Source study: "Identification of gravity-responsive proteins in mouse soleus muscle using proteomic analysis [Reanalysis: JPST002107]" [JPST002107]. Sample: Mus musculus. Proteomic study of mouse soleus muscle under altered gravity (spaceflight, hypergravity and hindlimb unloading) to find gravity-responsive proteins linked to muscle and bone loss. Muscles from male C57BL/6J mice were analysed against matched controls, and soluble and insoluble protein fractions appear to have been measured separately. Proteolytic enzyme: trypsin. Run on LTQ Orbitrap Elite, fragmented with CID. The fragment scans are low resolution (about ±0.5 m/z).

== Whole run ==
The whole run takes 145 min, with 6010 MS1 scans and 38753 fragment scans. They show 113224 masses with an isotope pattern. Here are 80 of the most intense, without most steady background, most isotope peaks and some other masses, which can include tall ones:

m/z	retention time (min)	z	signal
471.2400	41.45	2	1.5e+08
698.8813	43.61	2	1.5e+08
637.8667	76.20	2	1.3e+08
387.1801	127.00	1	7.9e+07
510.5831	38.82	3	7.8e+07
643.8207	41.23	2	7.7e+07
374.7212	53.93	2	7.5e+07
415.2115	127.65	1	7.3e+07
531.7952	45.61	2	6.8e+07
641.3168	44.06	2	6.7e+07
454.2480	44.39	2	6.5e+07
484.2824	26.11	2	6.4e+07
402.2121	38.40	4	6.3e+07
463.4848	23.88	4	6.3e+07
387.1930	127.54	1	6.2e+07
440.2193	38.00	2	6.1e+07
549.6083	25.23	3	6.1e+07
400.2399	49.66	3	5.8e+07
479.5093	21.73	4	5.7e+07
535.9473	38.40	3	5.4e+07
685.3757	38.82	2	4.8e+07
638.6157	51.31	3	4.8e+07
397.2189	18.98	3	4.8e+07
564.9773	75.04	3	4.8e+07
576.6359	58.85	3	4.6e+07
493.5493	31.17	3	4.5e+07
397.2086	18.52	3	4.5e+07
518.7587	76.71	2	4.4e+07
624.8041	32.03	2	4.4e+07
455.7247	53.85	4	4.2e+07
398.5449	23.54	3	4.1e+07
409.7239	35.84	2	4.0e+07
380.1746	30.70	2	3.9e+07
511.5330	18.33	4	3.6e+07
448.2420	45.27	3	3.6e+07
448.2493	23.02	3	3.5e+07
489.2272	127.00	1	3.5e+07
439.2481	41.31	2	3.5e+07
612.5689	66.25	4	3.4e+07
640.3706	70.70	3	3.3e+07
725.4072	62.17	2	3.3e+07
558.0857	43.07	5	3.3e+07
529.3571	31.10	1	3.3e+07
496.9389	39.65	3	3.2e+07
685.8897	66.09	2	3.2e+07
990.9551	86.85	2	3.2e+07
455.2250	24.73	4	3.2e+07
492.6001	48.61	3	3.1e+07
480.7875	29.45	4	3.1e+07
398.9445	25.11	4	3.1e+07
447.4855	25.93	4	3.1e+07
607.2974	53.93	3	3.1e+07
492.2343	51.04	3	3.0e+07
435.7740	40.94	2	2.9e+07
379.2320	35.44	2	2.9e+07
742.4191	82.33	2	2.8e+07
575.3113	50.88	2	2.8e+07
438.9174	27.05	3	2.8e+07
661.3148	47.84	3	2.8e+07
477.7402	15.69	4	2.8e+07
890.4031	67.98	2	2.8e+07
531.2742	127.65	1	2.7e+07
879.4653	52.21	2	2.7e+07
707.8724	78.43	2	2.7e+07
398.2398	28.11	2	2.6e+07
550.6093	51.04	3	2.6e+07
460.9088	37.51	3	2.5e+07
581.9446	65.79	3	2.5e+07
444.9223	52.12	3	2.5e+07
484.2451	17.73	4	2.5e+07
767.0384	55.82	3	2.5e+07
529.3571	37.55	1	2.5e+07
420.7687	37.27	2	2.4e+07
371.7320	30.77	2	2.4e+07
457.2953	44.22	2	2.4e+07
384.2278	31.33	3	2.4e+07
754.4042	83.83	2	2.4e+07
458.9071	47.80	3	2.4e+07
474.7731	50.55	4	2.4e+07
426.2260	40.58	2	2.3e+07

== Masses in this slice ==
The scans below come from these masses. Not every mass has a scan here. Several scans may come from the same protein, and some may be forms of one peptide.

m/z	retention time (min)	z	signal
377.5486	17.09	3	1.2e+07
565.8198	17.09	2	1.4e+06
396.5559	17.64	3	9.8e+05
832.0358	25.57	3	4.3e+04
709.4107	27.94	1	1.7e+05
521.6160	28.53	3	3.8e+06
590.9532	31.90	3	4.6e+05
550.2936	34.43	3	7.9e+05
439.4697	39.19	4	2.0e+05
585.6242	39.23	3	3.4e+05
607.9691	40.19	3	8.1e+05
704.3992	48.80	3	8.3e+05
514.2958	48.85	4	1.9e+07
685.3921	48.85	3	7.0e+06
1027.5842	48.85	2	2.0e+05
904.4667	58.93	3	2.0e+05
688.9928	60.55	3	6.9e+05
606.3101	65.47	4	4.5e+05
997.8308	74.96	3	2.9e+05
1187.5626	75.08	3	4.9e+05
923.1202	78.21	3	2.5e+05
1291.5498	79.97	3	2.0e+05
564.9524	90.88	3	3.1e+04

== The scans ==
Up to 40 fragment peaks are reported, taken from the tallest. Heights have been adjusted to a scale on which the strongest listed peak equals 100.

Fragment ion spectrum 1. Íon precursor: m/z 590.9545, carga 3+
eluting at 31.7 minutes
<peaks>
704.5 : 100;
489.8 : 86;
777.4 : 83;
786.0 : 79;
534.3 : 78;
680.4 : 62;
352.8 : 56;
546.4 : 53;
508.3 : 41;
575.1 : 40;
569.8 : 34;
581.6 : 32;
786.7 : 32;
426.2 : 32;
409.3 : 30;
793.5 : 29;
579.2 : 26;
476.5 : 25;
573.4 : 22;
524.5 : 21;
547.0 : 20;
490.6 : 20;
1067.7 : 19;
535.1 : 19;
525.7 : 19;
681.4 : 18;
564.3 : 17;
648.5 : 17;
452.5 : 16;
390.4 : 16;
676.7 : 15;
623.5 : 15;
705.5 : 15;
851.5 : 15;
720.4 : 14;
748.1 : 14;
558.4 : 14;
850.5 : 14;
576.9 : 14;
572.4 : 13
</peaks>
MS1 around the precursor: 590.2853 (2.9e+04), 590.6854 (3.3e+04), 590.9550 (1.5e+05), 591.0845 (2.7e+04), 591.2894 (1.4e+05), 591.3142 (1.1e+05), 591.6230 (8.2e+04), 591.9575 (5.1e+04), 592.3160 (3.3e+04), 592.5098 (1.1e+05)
Match: LYHHNNAQLGM(+15.99)AVMR
P(correct): 0.80
Also possible: LYHHNNAQLGMAVM(+15.99)R, probability 0.10
Protein: Histone-lysine N-methyltransferase Smyd1 (Smyd1, P97443)
Labelled peaks, assuming the first: b8^2+ at 489.8 | y6 at 680.4 | b9^2+ at 546.4 | b10^2+ at 575.1 | y7 at 793.5 | y4 at 476.5 | y6 iso1 at 681.4 | b11^2+ at 648.5 | b6^2+ at 390.4 | y5 at 623.5 | y13^2+ at 748.1 | b7 at 850.5

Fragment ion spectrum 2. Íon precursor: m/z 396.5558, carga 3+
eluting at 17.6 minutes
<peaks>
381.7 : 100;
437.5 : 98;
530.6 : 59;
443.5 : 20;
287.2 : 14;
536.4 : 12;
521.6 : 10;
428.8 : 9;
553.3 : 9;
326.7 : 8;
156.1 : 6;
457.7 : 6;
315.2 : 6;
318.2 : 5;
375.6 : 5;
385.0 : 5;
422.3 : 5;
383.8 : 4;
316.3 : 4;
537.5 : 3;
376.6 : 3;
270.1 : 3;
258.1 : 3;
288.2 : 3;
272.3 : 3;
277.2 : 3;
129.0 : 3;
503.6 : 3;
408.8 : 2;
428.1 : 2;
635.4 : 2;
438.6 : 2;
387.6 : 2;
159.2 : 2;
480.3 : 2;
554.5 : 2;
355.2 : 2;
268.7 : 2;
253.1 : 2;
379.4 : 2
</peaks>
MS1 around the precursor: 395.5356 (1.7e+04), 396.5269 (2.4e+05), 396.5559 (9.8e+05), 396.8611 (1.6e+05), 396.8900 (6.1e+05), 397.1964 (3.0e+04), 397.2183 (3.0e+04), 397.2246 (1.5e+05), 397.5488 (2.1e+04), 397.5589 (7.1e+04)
Match: (+57.02)-AWGGKKENLK
P(correct): 0.80
Also possible: other, probability 0.20
Protein: Fructose-bisphosphate aldolase A (Aldoa, P05064), if the peptide is right
Labelled peaks: y8^2+ at 437.5 | y9^2+ at 530.6 | a2 at 287.2 | b9^2+ or y9-H2O^2+ at 521.6 | b2 at 315.2 | b1 at 129.0 | y7^2+ at 408.8 | Imm-W at 159.2

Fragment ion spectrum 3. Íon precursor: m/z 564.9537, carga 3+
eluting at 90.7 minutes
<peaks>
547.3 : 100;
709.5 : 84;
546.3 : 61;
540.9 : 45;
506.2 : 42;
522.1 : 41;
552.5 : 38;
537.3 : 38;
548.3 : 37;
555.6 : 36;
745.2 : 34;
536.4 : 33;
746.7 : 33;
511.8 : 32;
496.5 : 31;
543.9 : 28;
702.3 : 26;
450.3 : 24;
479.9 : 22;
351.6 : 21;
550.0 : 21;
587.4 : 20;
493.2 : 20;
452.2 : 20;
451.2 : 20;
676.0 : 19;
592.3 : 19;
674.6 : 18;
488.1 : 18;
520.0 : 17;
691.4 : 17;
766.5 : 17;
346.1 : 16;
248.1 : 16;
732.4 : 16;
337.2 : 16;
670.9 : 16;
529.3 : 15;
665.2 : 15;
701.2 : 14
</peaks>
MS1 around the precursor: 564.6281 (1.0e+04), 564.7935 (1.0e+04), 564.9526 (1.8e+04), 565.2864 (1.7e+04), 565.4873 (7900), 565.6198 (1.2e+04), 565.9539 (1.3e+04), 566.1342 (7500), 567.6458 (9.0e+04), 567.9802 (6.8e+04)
Match: (+57.02)-FAGLHFFNPVPMMK
P(correct): 0.25
Also possible: other, probability 0.75
Protein: Hydroxyacyl-coenzyme A dehydrogenase, mitochondrial (Hadh, Q61425), if the peptide is right
Labelled peaks: y12^2+ at 709.5 | y4 at 506.2 | y9^2+ at 555.6 | y13^2+ at 745.2 | b8^2+ at 496.5 | y6 at 702.3 | a2 at 248.1

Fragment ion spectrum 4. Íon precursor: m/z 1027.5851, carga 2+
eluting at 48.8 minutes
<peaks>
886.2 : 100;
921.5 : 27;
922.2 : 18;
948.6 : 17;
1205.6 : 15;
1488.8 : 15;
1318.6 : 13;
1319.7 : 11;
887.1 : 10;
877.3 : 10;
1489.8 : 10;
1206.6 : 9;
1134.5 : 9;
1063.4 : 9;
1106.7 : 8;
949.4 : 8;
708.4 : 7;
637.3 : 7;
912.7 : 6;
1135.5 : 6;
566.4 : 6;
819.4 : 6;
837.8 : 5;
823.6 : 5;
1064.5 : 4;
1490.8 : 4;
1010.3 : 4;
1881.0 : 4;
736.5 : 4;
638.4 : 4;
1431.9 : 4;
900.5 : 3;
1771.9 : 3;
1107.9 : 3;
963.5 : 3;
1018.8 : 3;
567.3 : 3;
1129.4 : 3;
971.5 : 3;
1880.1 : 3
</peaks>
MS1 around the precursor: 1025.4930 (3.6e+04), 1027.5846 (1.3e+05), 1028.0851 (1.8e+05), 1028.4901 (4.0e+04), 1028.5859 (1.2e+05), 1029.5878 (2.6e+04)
Match: IVAPGKGILAADESTGSIAKR
P(correct): 0.99
Protein: Fructose-bisphosphate aldolase A (Aldoa, P05064)
Labelled peaks: y18^2+ at 886.2 | y19^2+ at 921.5 | y9 at 948.6 | y12 at 1205.6 | y15 at 1488.8 | y13 at 1318.6 | y13 iso1 at 1319.7 | y15 iso1 at 1489.8 | y12 iso1 at 1206.6 | y11 at 1134.5 | y10 at 1063.4 | b12 at 1106.7 | y9 iso1 at 949.4 | a8 at 708.4 | y11 iso1 at 1135.5 | b6 at 566.4 | y8 at 819.4 | y10 iso1 at 1064.5 | b20 iso1 at 1881.0 | b8 at 736.5 | y14 at 1431.9 | a11 at 963.5 | b6 iso1 at 567.3 | b20 at 1880.1

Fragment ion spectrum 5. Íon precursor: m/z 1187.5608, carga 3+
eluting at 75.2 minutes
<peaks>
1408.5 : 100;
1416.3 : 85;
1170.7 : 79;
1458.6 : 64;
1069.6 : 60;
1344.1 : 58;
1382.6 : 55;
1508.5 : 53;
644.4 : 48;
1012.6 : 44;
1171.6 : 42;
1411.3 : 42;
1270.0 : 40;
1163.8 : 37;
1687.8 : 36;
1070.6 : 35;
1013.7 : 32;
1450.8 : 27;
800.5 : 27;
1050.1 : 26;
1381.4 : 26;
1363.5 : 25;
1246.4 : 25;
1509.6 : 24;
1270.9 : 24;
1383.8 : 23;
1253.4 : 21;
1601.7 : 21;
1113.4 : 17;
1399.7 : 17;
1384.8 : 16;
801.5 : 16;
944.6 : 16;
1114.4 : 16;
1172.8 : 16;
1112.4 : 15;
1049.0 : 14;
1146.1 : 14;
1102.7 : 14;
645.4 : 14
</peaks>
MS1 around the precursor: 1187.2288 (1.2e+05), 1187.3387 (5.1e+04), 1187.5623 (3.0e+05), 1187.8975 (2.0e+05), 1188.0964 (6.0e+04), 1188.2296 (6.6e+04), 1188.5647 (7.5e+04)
Match: SVGDGETVEFDVVEGEKGAEAAN(+0.98)VTGPDGVPVEGSR
P(correct): 0.35
Also possible: other, probability 0.65
Protein: Y-box-binding protein 3 (Ybx3, Q9JKB3), if the peptide is right
Labelled peaks: y28^2+ at 1408.5 | y12 at 1170.7 | y29^2+ at 1458.6 | y11 at 1069.6 | y27^2+ at 1344.1 | y6 at 644.4 | y10 at 1012.6 | y12 iso1 at 1171.6 | y24^2+ at 1163.8 | y34^2+ at 1687.8 | y11 iso1 at 1070.6 | y10 iso1 at 1013.7 | y8 at 800.5 | b28^2+ at 1381.4 | y32^2+ at 1601.7 | y28-H2O^2+ at 1399.7 | y14 at 1384.8 | y8 iso1 at 801.5 | b19-H2O^2+ at 944.6 | y6 iso1 at 645.4

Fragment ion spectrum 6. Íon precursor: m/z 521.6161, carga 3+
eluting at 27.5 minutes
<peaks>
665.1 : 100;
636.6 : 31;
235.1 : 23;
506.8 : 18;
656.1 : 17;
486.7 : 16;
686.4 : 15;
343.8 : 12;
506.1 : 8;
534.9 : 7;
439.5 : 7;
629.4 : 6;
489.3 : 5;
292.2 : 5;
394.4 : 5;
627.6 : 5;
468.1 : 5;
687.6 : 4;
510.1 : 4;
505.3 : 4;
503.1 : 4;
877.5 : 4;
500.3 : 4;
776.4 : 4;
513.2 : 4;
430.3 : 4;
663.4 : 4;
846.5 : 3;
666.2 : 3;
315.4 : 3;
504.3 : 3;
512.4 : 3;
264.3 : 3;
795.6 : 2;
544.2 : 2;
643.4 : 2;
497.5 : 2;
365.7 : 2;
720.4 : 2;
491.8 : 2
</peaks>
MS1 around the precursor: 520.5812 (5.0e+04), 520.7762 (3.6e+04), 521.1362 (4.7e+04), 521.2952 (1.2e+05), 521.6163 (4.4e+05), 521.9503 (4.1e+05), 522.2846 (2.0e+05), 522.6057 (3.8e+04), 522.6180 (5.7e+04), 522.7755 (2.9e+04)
Match: PHPYPALTPEQK(+57.02)K
P(correct): 0.50
Also possible: PHPYPALTPE(+57.02)QKK, probability 0.15; other, probability 0.35
Protein: Fructose-bisphosphate aldolase A (Aldoa, P05064), if the peptide is right
Labelled peaks, assuming the first: y11^2+ at 665.1 | b2 at 235.1 | y11-H2O^2+ at 656.1 | y8^2+ at 486.7 | y5 at 686.4 | y5^2+ at 343.8 | y9^2+ at 534.9 | b8^2+ at 439.5 | y6^2+ at 394.4 | y5 iso1 at 687.6 | b8 at 877.5 | b7 at 776.4 | b6 at 663.4

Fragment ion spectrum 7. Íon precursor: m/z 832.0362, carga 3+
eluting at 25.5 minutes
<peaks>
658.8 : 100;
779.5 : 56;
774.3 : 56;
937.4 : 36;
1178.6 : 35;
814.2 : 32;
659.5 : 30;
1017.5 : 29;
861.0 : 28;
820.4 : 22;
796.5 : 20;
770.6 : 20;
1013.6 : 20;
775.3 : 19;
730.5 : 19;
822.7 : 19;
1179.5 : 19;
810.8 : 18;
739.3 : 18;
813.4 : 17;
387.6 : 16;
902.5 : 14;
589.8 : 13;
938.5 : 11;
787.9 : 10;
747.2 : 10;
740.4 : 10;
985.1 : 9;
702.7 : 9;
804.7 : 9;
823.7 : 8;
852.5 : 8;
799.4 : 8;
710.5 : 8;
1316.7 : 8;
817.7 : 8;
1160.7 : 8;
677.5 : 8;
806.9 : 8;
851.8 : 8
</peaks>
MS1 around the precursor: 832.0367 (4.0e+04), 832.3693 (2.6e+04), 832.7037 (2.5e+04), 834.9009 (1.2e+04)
Match: EDKTSVNENWLFHDDC(+57.02)TVER
P(correct): 0.90
Protein: Reelin (Reln, Q60841)
Labelled peaks: b11^2+ at 658.8 | y6 at 779.5 | b7 at 774.3 | y9 at 1178.6 | b9 at 1017.5 | y13^2+ at 861.0 | y12^2+ at 796.5 | b7 iso1 at 775.3 | y11-H2O^2+ at 730.5 | y9 iso1 at 1179.5 | y11^2+ at 739.3 | y9^2+ at 589.8 | b11 at 1316.7 | y13-H2O^2+ at 851.8

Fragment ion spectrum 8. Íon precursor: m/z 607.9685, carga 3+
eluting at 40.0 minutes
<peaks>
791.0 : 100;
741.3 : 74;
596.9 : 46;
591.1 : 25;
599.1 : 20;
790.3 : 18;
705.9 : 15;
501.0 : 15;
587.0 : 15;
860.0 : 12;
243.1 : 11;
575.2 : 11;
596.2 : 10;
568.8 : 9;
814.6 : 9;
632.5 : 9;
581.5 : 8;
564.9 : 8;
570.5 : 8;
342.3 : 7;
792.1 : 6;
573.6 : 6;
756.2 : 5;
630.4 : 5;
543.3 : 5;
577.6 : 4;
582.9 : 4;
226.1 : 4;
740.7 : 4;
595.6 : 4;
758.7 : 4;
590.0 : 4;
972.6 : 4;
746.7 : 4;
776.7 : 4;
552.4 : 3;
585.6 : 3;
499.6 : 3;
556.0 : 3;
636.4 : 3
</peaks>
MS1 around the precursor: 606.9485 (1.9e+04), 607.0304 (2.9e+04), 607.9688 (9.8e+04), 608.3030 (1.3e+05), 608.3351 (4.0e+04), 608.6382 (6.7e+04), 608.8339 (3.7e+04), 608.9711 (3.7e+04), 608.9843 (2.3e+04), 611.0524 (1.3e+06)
Match: no peptide assigned

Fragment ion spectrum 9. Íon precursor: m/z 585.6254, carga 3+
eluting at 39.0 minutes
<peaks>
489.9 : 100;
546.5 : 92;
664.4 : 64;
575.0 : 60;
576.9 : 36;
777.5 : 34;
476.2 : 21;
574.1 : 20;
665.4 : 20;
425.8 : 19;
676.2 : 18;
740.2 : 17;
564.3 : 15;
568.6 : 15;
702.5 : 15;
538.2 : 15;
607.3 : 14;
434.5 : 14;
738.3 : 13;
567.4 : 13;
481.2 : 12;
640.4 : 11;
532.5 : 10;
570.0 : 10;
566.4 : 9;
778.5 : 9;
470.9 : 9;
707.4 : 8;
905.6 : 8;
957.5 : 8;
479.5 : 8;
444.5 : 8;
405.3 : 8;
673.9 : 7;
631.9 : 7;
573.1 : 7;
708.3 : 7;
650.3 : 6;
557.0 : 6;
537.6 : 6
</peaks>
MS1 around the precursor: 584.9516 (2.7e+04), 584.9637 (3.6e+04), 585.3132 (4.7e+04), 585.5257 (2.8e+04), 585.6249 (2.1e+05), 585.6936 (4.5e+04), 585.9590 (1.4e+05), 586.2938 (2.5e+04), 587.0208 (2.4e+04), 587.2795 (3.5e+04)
Match: LYHHNNAQLGMAVMR
P(correct): 0.99
Protein: Histone-lysine N-methyltransferase Smyd1 (Smyd1, P97443)
Labelled peaks: b8^2+ at 489.9 | b9^2+ at 546.5 | y6 at 664.4 | b10^2+ at 575.0 | y7 at 777.5 | y4 at 476.2 | b7^2+ at 425.8 | b12^2+ at 676.2 | y13^2+ at 740.2 | y5 at 607.3 | b11^2+ at 640.4 | y7 iso1 at 778.5 | y8 at 905.6 | y3 at 405.3

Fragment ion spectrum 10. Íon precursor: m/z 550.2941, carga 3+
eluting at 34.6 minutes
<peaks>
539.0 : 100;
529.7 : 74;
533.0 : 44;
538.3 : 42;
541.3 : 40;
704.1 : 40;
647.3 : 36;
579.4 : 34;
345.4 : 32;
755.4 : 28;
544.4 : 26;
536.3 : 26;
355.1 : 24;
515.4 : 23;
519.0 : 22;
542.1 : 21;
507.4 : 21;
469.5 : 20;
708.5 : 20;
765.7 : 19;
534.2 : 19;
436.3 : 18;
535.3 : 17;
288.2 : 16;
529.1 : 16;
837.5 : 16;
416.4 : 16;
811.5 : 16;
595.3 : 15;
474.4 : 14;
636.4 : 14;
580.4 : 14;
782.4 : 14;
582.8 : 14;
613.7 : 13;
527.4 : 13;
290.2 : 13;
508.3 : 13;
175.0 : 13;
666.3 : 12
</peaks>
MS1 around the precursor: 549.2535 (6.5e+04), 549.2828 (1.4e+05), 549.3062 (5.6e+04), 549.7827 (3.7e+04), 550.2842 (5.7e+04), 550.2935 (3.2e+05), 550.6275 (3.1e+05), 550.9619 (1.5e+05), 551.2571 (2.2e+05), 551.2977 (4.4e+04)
Match: ENLK(+57.02)AAQEEYIKR
P(correct): 0.45
Also possible: (+57.02)-ENLKAAQEEYIKR, probability 0.15; other, probability 0.40
Protein: Fructose-bisphosphate aldolase A (Aldoa, P05064), if the peptide is right
Labelled peaks, assuming the first: y10^2+ at 647.3 | y4 at 579.4 | precursor-H2O^3+ at 544.4 | y8^2+ at 519.0 | y12^3+ at 507.4 | y11^3+ at 469.5 | y5 at 708.5 | y6 at 837.5 | y3 at 416.4 | b5-H2O at 595.3 | y4 iso1 at 580.4 | y4^2+ at 290.2 | y1 at 175.0 | b6-H2O at 666.3

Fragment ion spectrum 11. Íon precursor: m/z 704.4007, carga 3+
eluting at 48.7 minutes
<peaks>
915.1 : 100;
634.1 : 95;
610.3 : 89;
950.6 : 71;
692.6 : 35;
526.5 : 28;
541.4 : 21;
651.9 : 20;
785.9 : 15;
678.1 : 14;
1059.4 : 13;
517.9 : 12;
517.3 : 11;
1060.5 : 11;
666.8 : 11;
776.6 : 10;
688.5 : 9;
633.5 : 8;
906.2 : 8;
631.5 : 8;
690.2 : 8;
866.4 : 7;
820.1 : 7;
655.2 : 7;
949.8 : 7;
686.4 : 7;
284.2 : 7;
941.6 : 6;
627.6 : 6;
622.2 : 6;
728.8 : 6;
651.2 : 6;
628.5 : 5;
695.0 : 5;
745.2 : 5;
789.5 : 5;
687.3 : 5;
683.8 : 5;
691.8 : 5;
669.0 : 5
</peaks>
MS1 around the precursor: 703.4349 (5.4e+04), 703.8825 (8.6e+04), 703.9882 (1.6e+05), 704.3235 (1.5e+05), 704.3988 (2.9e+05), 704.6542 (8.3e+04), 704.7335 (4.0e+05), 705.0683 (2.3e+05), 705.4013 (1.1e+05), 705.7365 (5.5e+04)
Match: IVAPGKGILAADESTGSIAK(+57.02)R
P(correct): 0.20
Also possible: IVAPGK(+57.02)GILAADESTGSIAKR, probability 0.05; other, probability 0.75
Protein: Fructose-bisphosphate aldolase A (Aldoa, P05064), if the peptide is right
Labelled peaks, assuming the first: y19^3+ at 634.1 | y18^3+ at 610.3 | y20^3+ at 666.8 | y6 or y13^2+ at 688.5 | y5 at 631.5 | b3 at 284.2 | y14^2+ at 745.2 | y7 at 789.5

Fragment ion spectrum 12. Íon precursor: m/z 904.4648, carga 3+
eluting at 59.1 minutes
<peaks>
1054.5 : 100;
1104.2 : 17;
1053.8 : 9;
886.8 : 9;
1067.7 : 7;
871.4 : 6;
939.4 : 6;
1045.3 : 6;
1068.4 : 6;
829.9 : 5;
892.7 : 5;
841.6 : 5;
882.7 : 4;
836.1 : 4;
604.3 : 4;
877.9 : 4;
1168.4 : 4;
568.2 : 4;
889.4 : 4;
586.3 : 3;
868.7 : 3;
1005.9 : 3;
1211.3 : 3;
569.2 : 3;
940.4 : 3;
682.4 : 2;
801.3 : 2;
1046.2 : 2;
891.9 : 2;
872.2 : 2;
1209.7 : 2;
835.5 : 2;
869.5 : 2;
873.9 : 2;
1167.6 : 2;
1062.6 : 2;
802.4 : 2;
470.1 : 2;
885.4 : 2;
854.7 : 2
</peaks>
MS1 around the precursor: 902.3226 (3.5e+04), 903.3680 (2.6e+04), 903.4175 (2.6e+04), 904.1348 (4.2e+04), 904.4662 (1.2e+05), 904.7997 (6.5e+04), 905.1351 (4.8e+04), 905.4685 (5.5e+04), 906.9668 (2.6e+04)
Match: TSTSQVPSQ(+0.98)GTLNLKGTAPC(+57.02)PPDVVR
P(correct): 0.40
Also possible: TSTSQVPSQGTLN(+0.98)LKGTAPC(+57.02)PPDVVR, probability 0.40; TSTSQVPSQGTLNLKGTAPC(+57.02)PPDVVR as its M+1 isotope, probability 0.05; other, probability 0.15
Protein: Nascent polypeptide-associated complex subunit alpha, muscle-specific form (Naca, P70670)
Labelled peaks, assuming the first: y20^2+ at 1054.5 | y21^2+ at 1104.2 | b18^2+ at 886.8 | y8 at 939.4 | b6 at 604.3 | b6-H2O at 586.3 | y19^2+ at 1005.9 | y8 iso1 at 940.4 | y6 at 682.4

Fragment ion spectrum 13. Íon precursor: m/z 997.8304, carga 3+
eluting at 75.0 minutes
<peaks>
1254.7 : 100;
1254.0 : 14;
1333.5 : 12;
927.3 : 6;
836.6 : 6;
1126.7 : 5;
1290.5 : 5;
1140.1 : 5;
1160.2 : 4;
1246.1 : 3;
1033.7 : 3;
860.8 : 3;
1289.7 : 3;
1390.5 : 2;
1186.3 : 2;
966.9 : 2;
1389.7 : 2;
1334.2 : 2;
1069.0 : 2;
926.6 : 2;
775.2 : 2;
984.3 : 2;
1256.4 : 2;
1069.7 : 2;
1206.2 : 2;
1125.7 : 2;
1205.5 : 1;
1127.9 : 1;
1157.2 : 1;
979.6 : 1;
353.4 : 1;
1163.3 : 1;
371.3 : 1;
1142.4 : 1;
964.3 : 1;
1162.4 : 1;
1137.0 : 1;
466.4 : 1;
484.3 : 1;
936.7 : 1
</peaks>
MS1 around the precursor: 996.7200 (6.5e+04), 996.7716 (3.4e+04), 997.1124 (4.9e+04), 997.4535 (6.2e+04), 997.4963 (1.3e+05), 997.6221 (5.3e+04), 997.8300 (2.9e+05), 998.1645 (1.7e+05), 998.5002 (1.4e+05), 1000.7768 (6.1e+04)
Match: VIISAPSADAPMFVMGVNHEK(+58.01)YDNSLK
P(correct): 0.25
Also possible: other, probability 0.75
Protein: Glyceraldehyde-3-phosphate dehydrogenase (Gapdh, P16858), if the peptide is right
Labelled peaks: y22^2+ at 1254.7 | y24^2+ at 1333.5 | y25^3+ at 927.3 | y23^2+ at 1290.5 | y23^3+ at 860.8 | y25^2+ at 1390.5

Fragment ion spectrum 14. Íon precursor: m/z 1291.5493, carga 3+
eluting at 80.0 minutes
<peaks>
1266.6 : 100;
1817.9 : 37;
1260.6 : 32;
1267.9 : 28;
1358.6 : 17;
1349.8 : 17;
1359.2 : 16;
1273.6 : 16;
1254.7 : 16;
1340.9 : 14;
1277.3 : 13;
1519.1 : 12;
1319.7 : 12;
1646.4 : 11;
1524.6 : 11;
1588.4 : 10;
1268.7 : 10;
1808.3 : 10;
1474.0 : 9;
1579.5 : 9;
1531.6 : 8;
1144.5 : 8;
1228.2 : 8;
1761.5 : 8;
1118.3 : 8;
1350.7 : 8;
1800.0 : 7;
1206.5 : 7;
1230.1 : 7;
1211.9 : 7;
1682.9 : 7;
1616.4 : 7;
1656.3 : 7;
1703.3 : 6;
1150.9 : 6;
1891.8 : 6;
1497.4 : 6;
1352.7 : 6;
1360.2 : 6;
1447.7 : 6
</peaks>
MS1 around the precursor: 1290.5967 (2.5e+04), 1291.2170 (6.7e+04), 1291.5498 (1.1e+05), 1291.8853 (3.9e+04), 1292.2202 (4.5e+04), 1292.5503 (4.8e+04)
Match: GFGSFRFPSGNQGGAGPSQGSGGGTGGSVYTEDNDDDLYG as its M+1 isotope
P(correct): 0.10
Also possible: GFGSFRFPSGNQGGAGPSQ(+0.98)GSGGGTGGSVYTEDNDDDLYG, probability 0.10; GFGSFRFPSGNQGGAGPSQGSGGGTGGSVYTEDN(+0.98)DDDLYG, probability 0.10; GFGSFRFPSGNQ(+0.98)GGAGPSQGSGGGTGGSVYTEDNDDDLYG, probability 0.05; other, probability 0.65
Protein: Transitional endoplasmic reticulum ATPase (Vcp, Q01853), if the peptide is right
Labelled peaks, assuming the first: b30^2+ at 1358.6 | b30-H2O^2+ at 1349.8 | b29^2+ at 1277.3 | y11 at 1319.7 | b16 at 1524.6 | b34^2+ at 1588.4 | b38-H2O^2+ at 1808.3 | b32^2+ at 1474.0 | b36^2+ at 1703.3 | y19 at 1891.8

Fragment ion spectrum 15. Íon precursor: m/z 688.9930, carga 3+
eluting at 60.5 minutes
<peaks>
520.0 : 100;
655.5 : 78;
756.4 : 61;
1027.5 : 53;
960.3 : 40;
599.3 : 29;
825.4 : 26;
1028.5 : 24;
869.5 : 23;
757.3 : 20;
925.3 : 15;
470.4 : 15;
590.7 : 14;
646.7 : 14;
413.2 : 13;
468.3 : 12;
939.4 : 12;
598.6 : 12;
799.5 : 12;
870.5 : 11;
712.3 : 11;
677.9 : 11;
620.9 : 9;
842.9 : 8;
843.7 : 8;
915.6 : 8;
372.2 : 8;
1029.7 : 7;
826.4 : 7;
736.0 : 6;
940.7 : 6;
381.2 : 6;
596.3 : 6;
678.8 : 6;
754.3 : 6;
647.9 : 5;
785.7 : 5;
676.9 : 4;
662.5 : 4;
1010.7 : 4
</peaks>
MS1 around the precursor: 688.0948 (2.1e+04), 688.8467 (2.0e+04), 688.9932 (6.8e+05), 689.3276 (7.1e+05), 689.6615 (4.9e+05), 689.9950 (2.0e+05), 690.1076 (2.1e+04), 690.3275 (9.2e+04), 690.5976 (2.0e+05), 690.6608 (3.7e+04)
Match: no confident match

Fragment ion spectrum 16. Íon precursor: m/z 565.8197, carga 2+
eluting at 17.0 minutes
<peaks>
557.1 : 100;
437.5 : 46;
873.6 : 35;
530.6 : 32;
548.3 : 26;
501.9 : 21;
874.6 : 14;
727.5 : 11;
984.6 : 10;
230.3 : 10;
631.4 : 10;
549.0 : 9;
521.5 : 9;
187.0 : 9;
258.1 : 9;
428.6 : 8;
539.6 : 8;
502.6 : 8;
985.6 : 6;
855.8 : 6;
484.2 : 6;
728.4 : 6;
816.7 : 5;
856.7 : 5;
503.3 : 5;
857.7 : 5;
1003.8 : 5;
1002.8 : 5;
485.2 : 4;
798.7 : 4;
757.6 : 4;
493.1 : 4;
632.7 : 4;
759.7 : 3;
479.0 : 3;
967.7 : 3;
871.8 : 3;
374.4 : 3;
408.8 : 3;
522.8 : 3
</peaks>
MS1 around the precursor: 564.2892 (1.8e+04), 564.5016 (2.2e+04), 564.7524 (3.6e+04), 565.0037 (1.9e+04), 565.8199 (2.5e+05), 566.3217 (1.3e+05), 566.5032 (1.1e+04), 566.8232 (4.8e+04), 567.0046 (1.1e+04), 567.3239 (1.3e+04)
Match: AWGGKKENLK
P(correct): 0.99
Protein: Fructose-bisphosphate aldolase A (Aldoa, P05064)
Labelled peaks: precursor-H2O^2+ at 557.1 | y8^2+ at 437.5 | y8 at 873.6 | y9^2+ at 530.6 | y8 iso1 at 874.6 | b9 at 984.6 | a2 at 230.3 | y5 at 631.4 | y9-H2O^2+ at 521.5 | b2 at 258.1 | y8-H2O^2+ at 428.6 | b9 iso1 at 985.6 | y4 at 503.3 | b9-NH3 at 967.7 | y3 at 374.4 | y7^2+ at 408.8

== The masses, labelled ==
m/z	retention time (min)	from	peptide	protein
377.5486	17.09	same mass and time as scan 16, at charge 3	AWGGKKENLK	Aldoa
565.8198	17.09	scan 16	AWGGKKENLK	Aldoa
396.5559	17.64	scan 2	(+57.02)-AWGGKKENLK (uncertain)	Aldoa, if the peptide is right
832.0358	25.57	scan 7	EDKTSVNENWLFHDDC(+57.02)TVER	Reln
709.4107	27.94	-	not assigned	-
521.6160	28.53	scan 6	PHPYPALTPEQK(+57.02)K (uncertain)	Aldoa, if the peptide is right
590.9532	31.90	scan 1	LYHHNNAQLGM(+15.99)AVMR (site uncertain)	Smyd1
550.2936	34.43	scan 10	ENLK(+57.02)AAQEEYIKR (only a guess)	Aldoa, if the peptide is right
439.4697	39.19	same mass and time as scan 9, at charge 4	LYHHNNAQLGMAVMR	Smyd1
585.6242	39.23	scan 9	LYHHNNAQLGMAVMR	Smyd1
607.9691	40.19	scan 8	not assigned	-
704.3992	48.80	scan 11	IVAPGKGILAADESTGSIAK(+57.02)R (only a guess)	Aldoa, if the peptide is right
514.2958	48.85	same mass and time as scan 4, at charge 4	IVAPGKGILAADESTGSIAKR	Aldoa
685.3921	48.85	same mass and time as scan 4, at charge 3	IVAPGKGILAADESTGSIAKR	Aldoa
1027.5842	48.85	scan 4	IVAPGKGILAADESTGSIAKR	Aldoa
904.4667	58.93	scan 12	TSTSQVPSQ(+0.98)GTLNLKGTAPC(+57.02)PPDVVR (modification uncertain)	Naca
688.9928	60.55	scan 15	not assigned	-
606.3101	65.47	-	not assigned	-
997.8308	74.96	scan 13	VIISAPSADAPMFVMGVNHEK(+58.01)YDNSLK (only a guess)	Gapdh, if the peptide is right
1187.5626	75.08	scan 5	SVGDGETVEFDVVEGEKGAEAAN(+0.98)VTGPDGVPVEGSR (only a guess)	Ybx3, if the peptide is right
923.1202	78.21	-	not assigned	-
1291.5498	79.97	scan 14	GFGSFRFPSGNQGGAGPSQGSGGGTGGSVYTEDNDDDLYG as its M+1 isotope (only a guess)	Vcp, if the peptide is right
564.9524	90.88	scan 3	(+57.02)-FAGLHFFNPVPMMK (only a guess)	Hadh, if the peptide is right

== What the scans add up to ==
- Scans 4 and 16: 2 peptides of Fructose-bisphosphate aldolase A (Aldoa, P05064). These scans cover residues 23-43 and 313-322 of its 364 residues. Scans 2, 6, 10 and 11 may belong here too.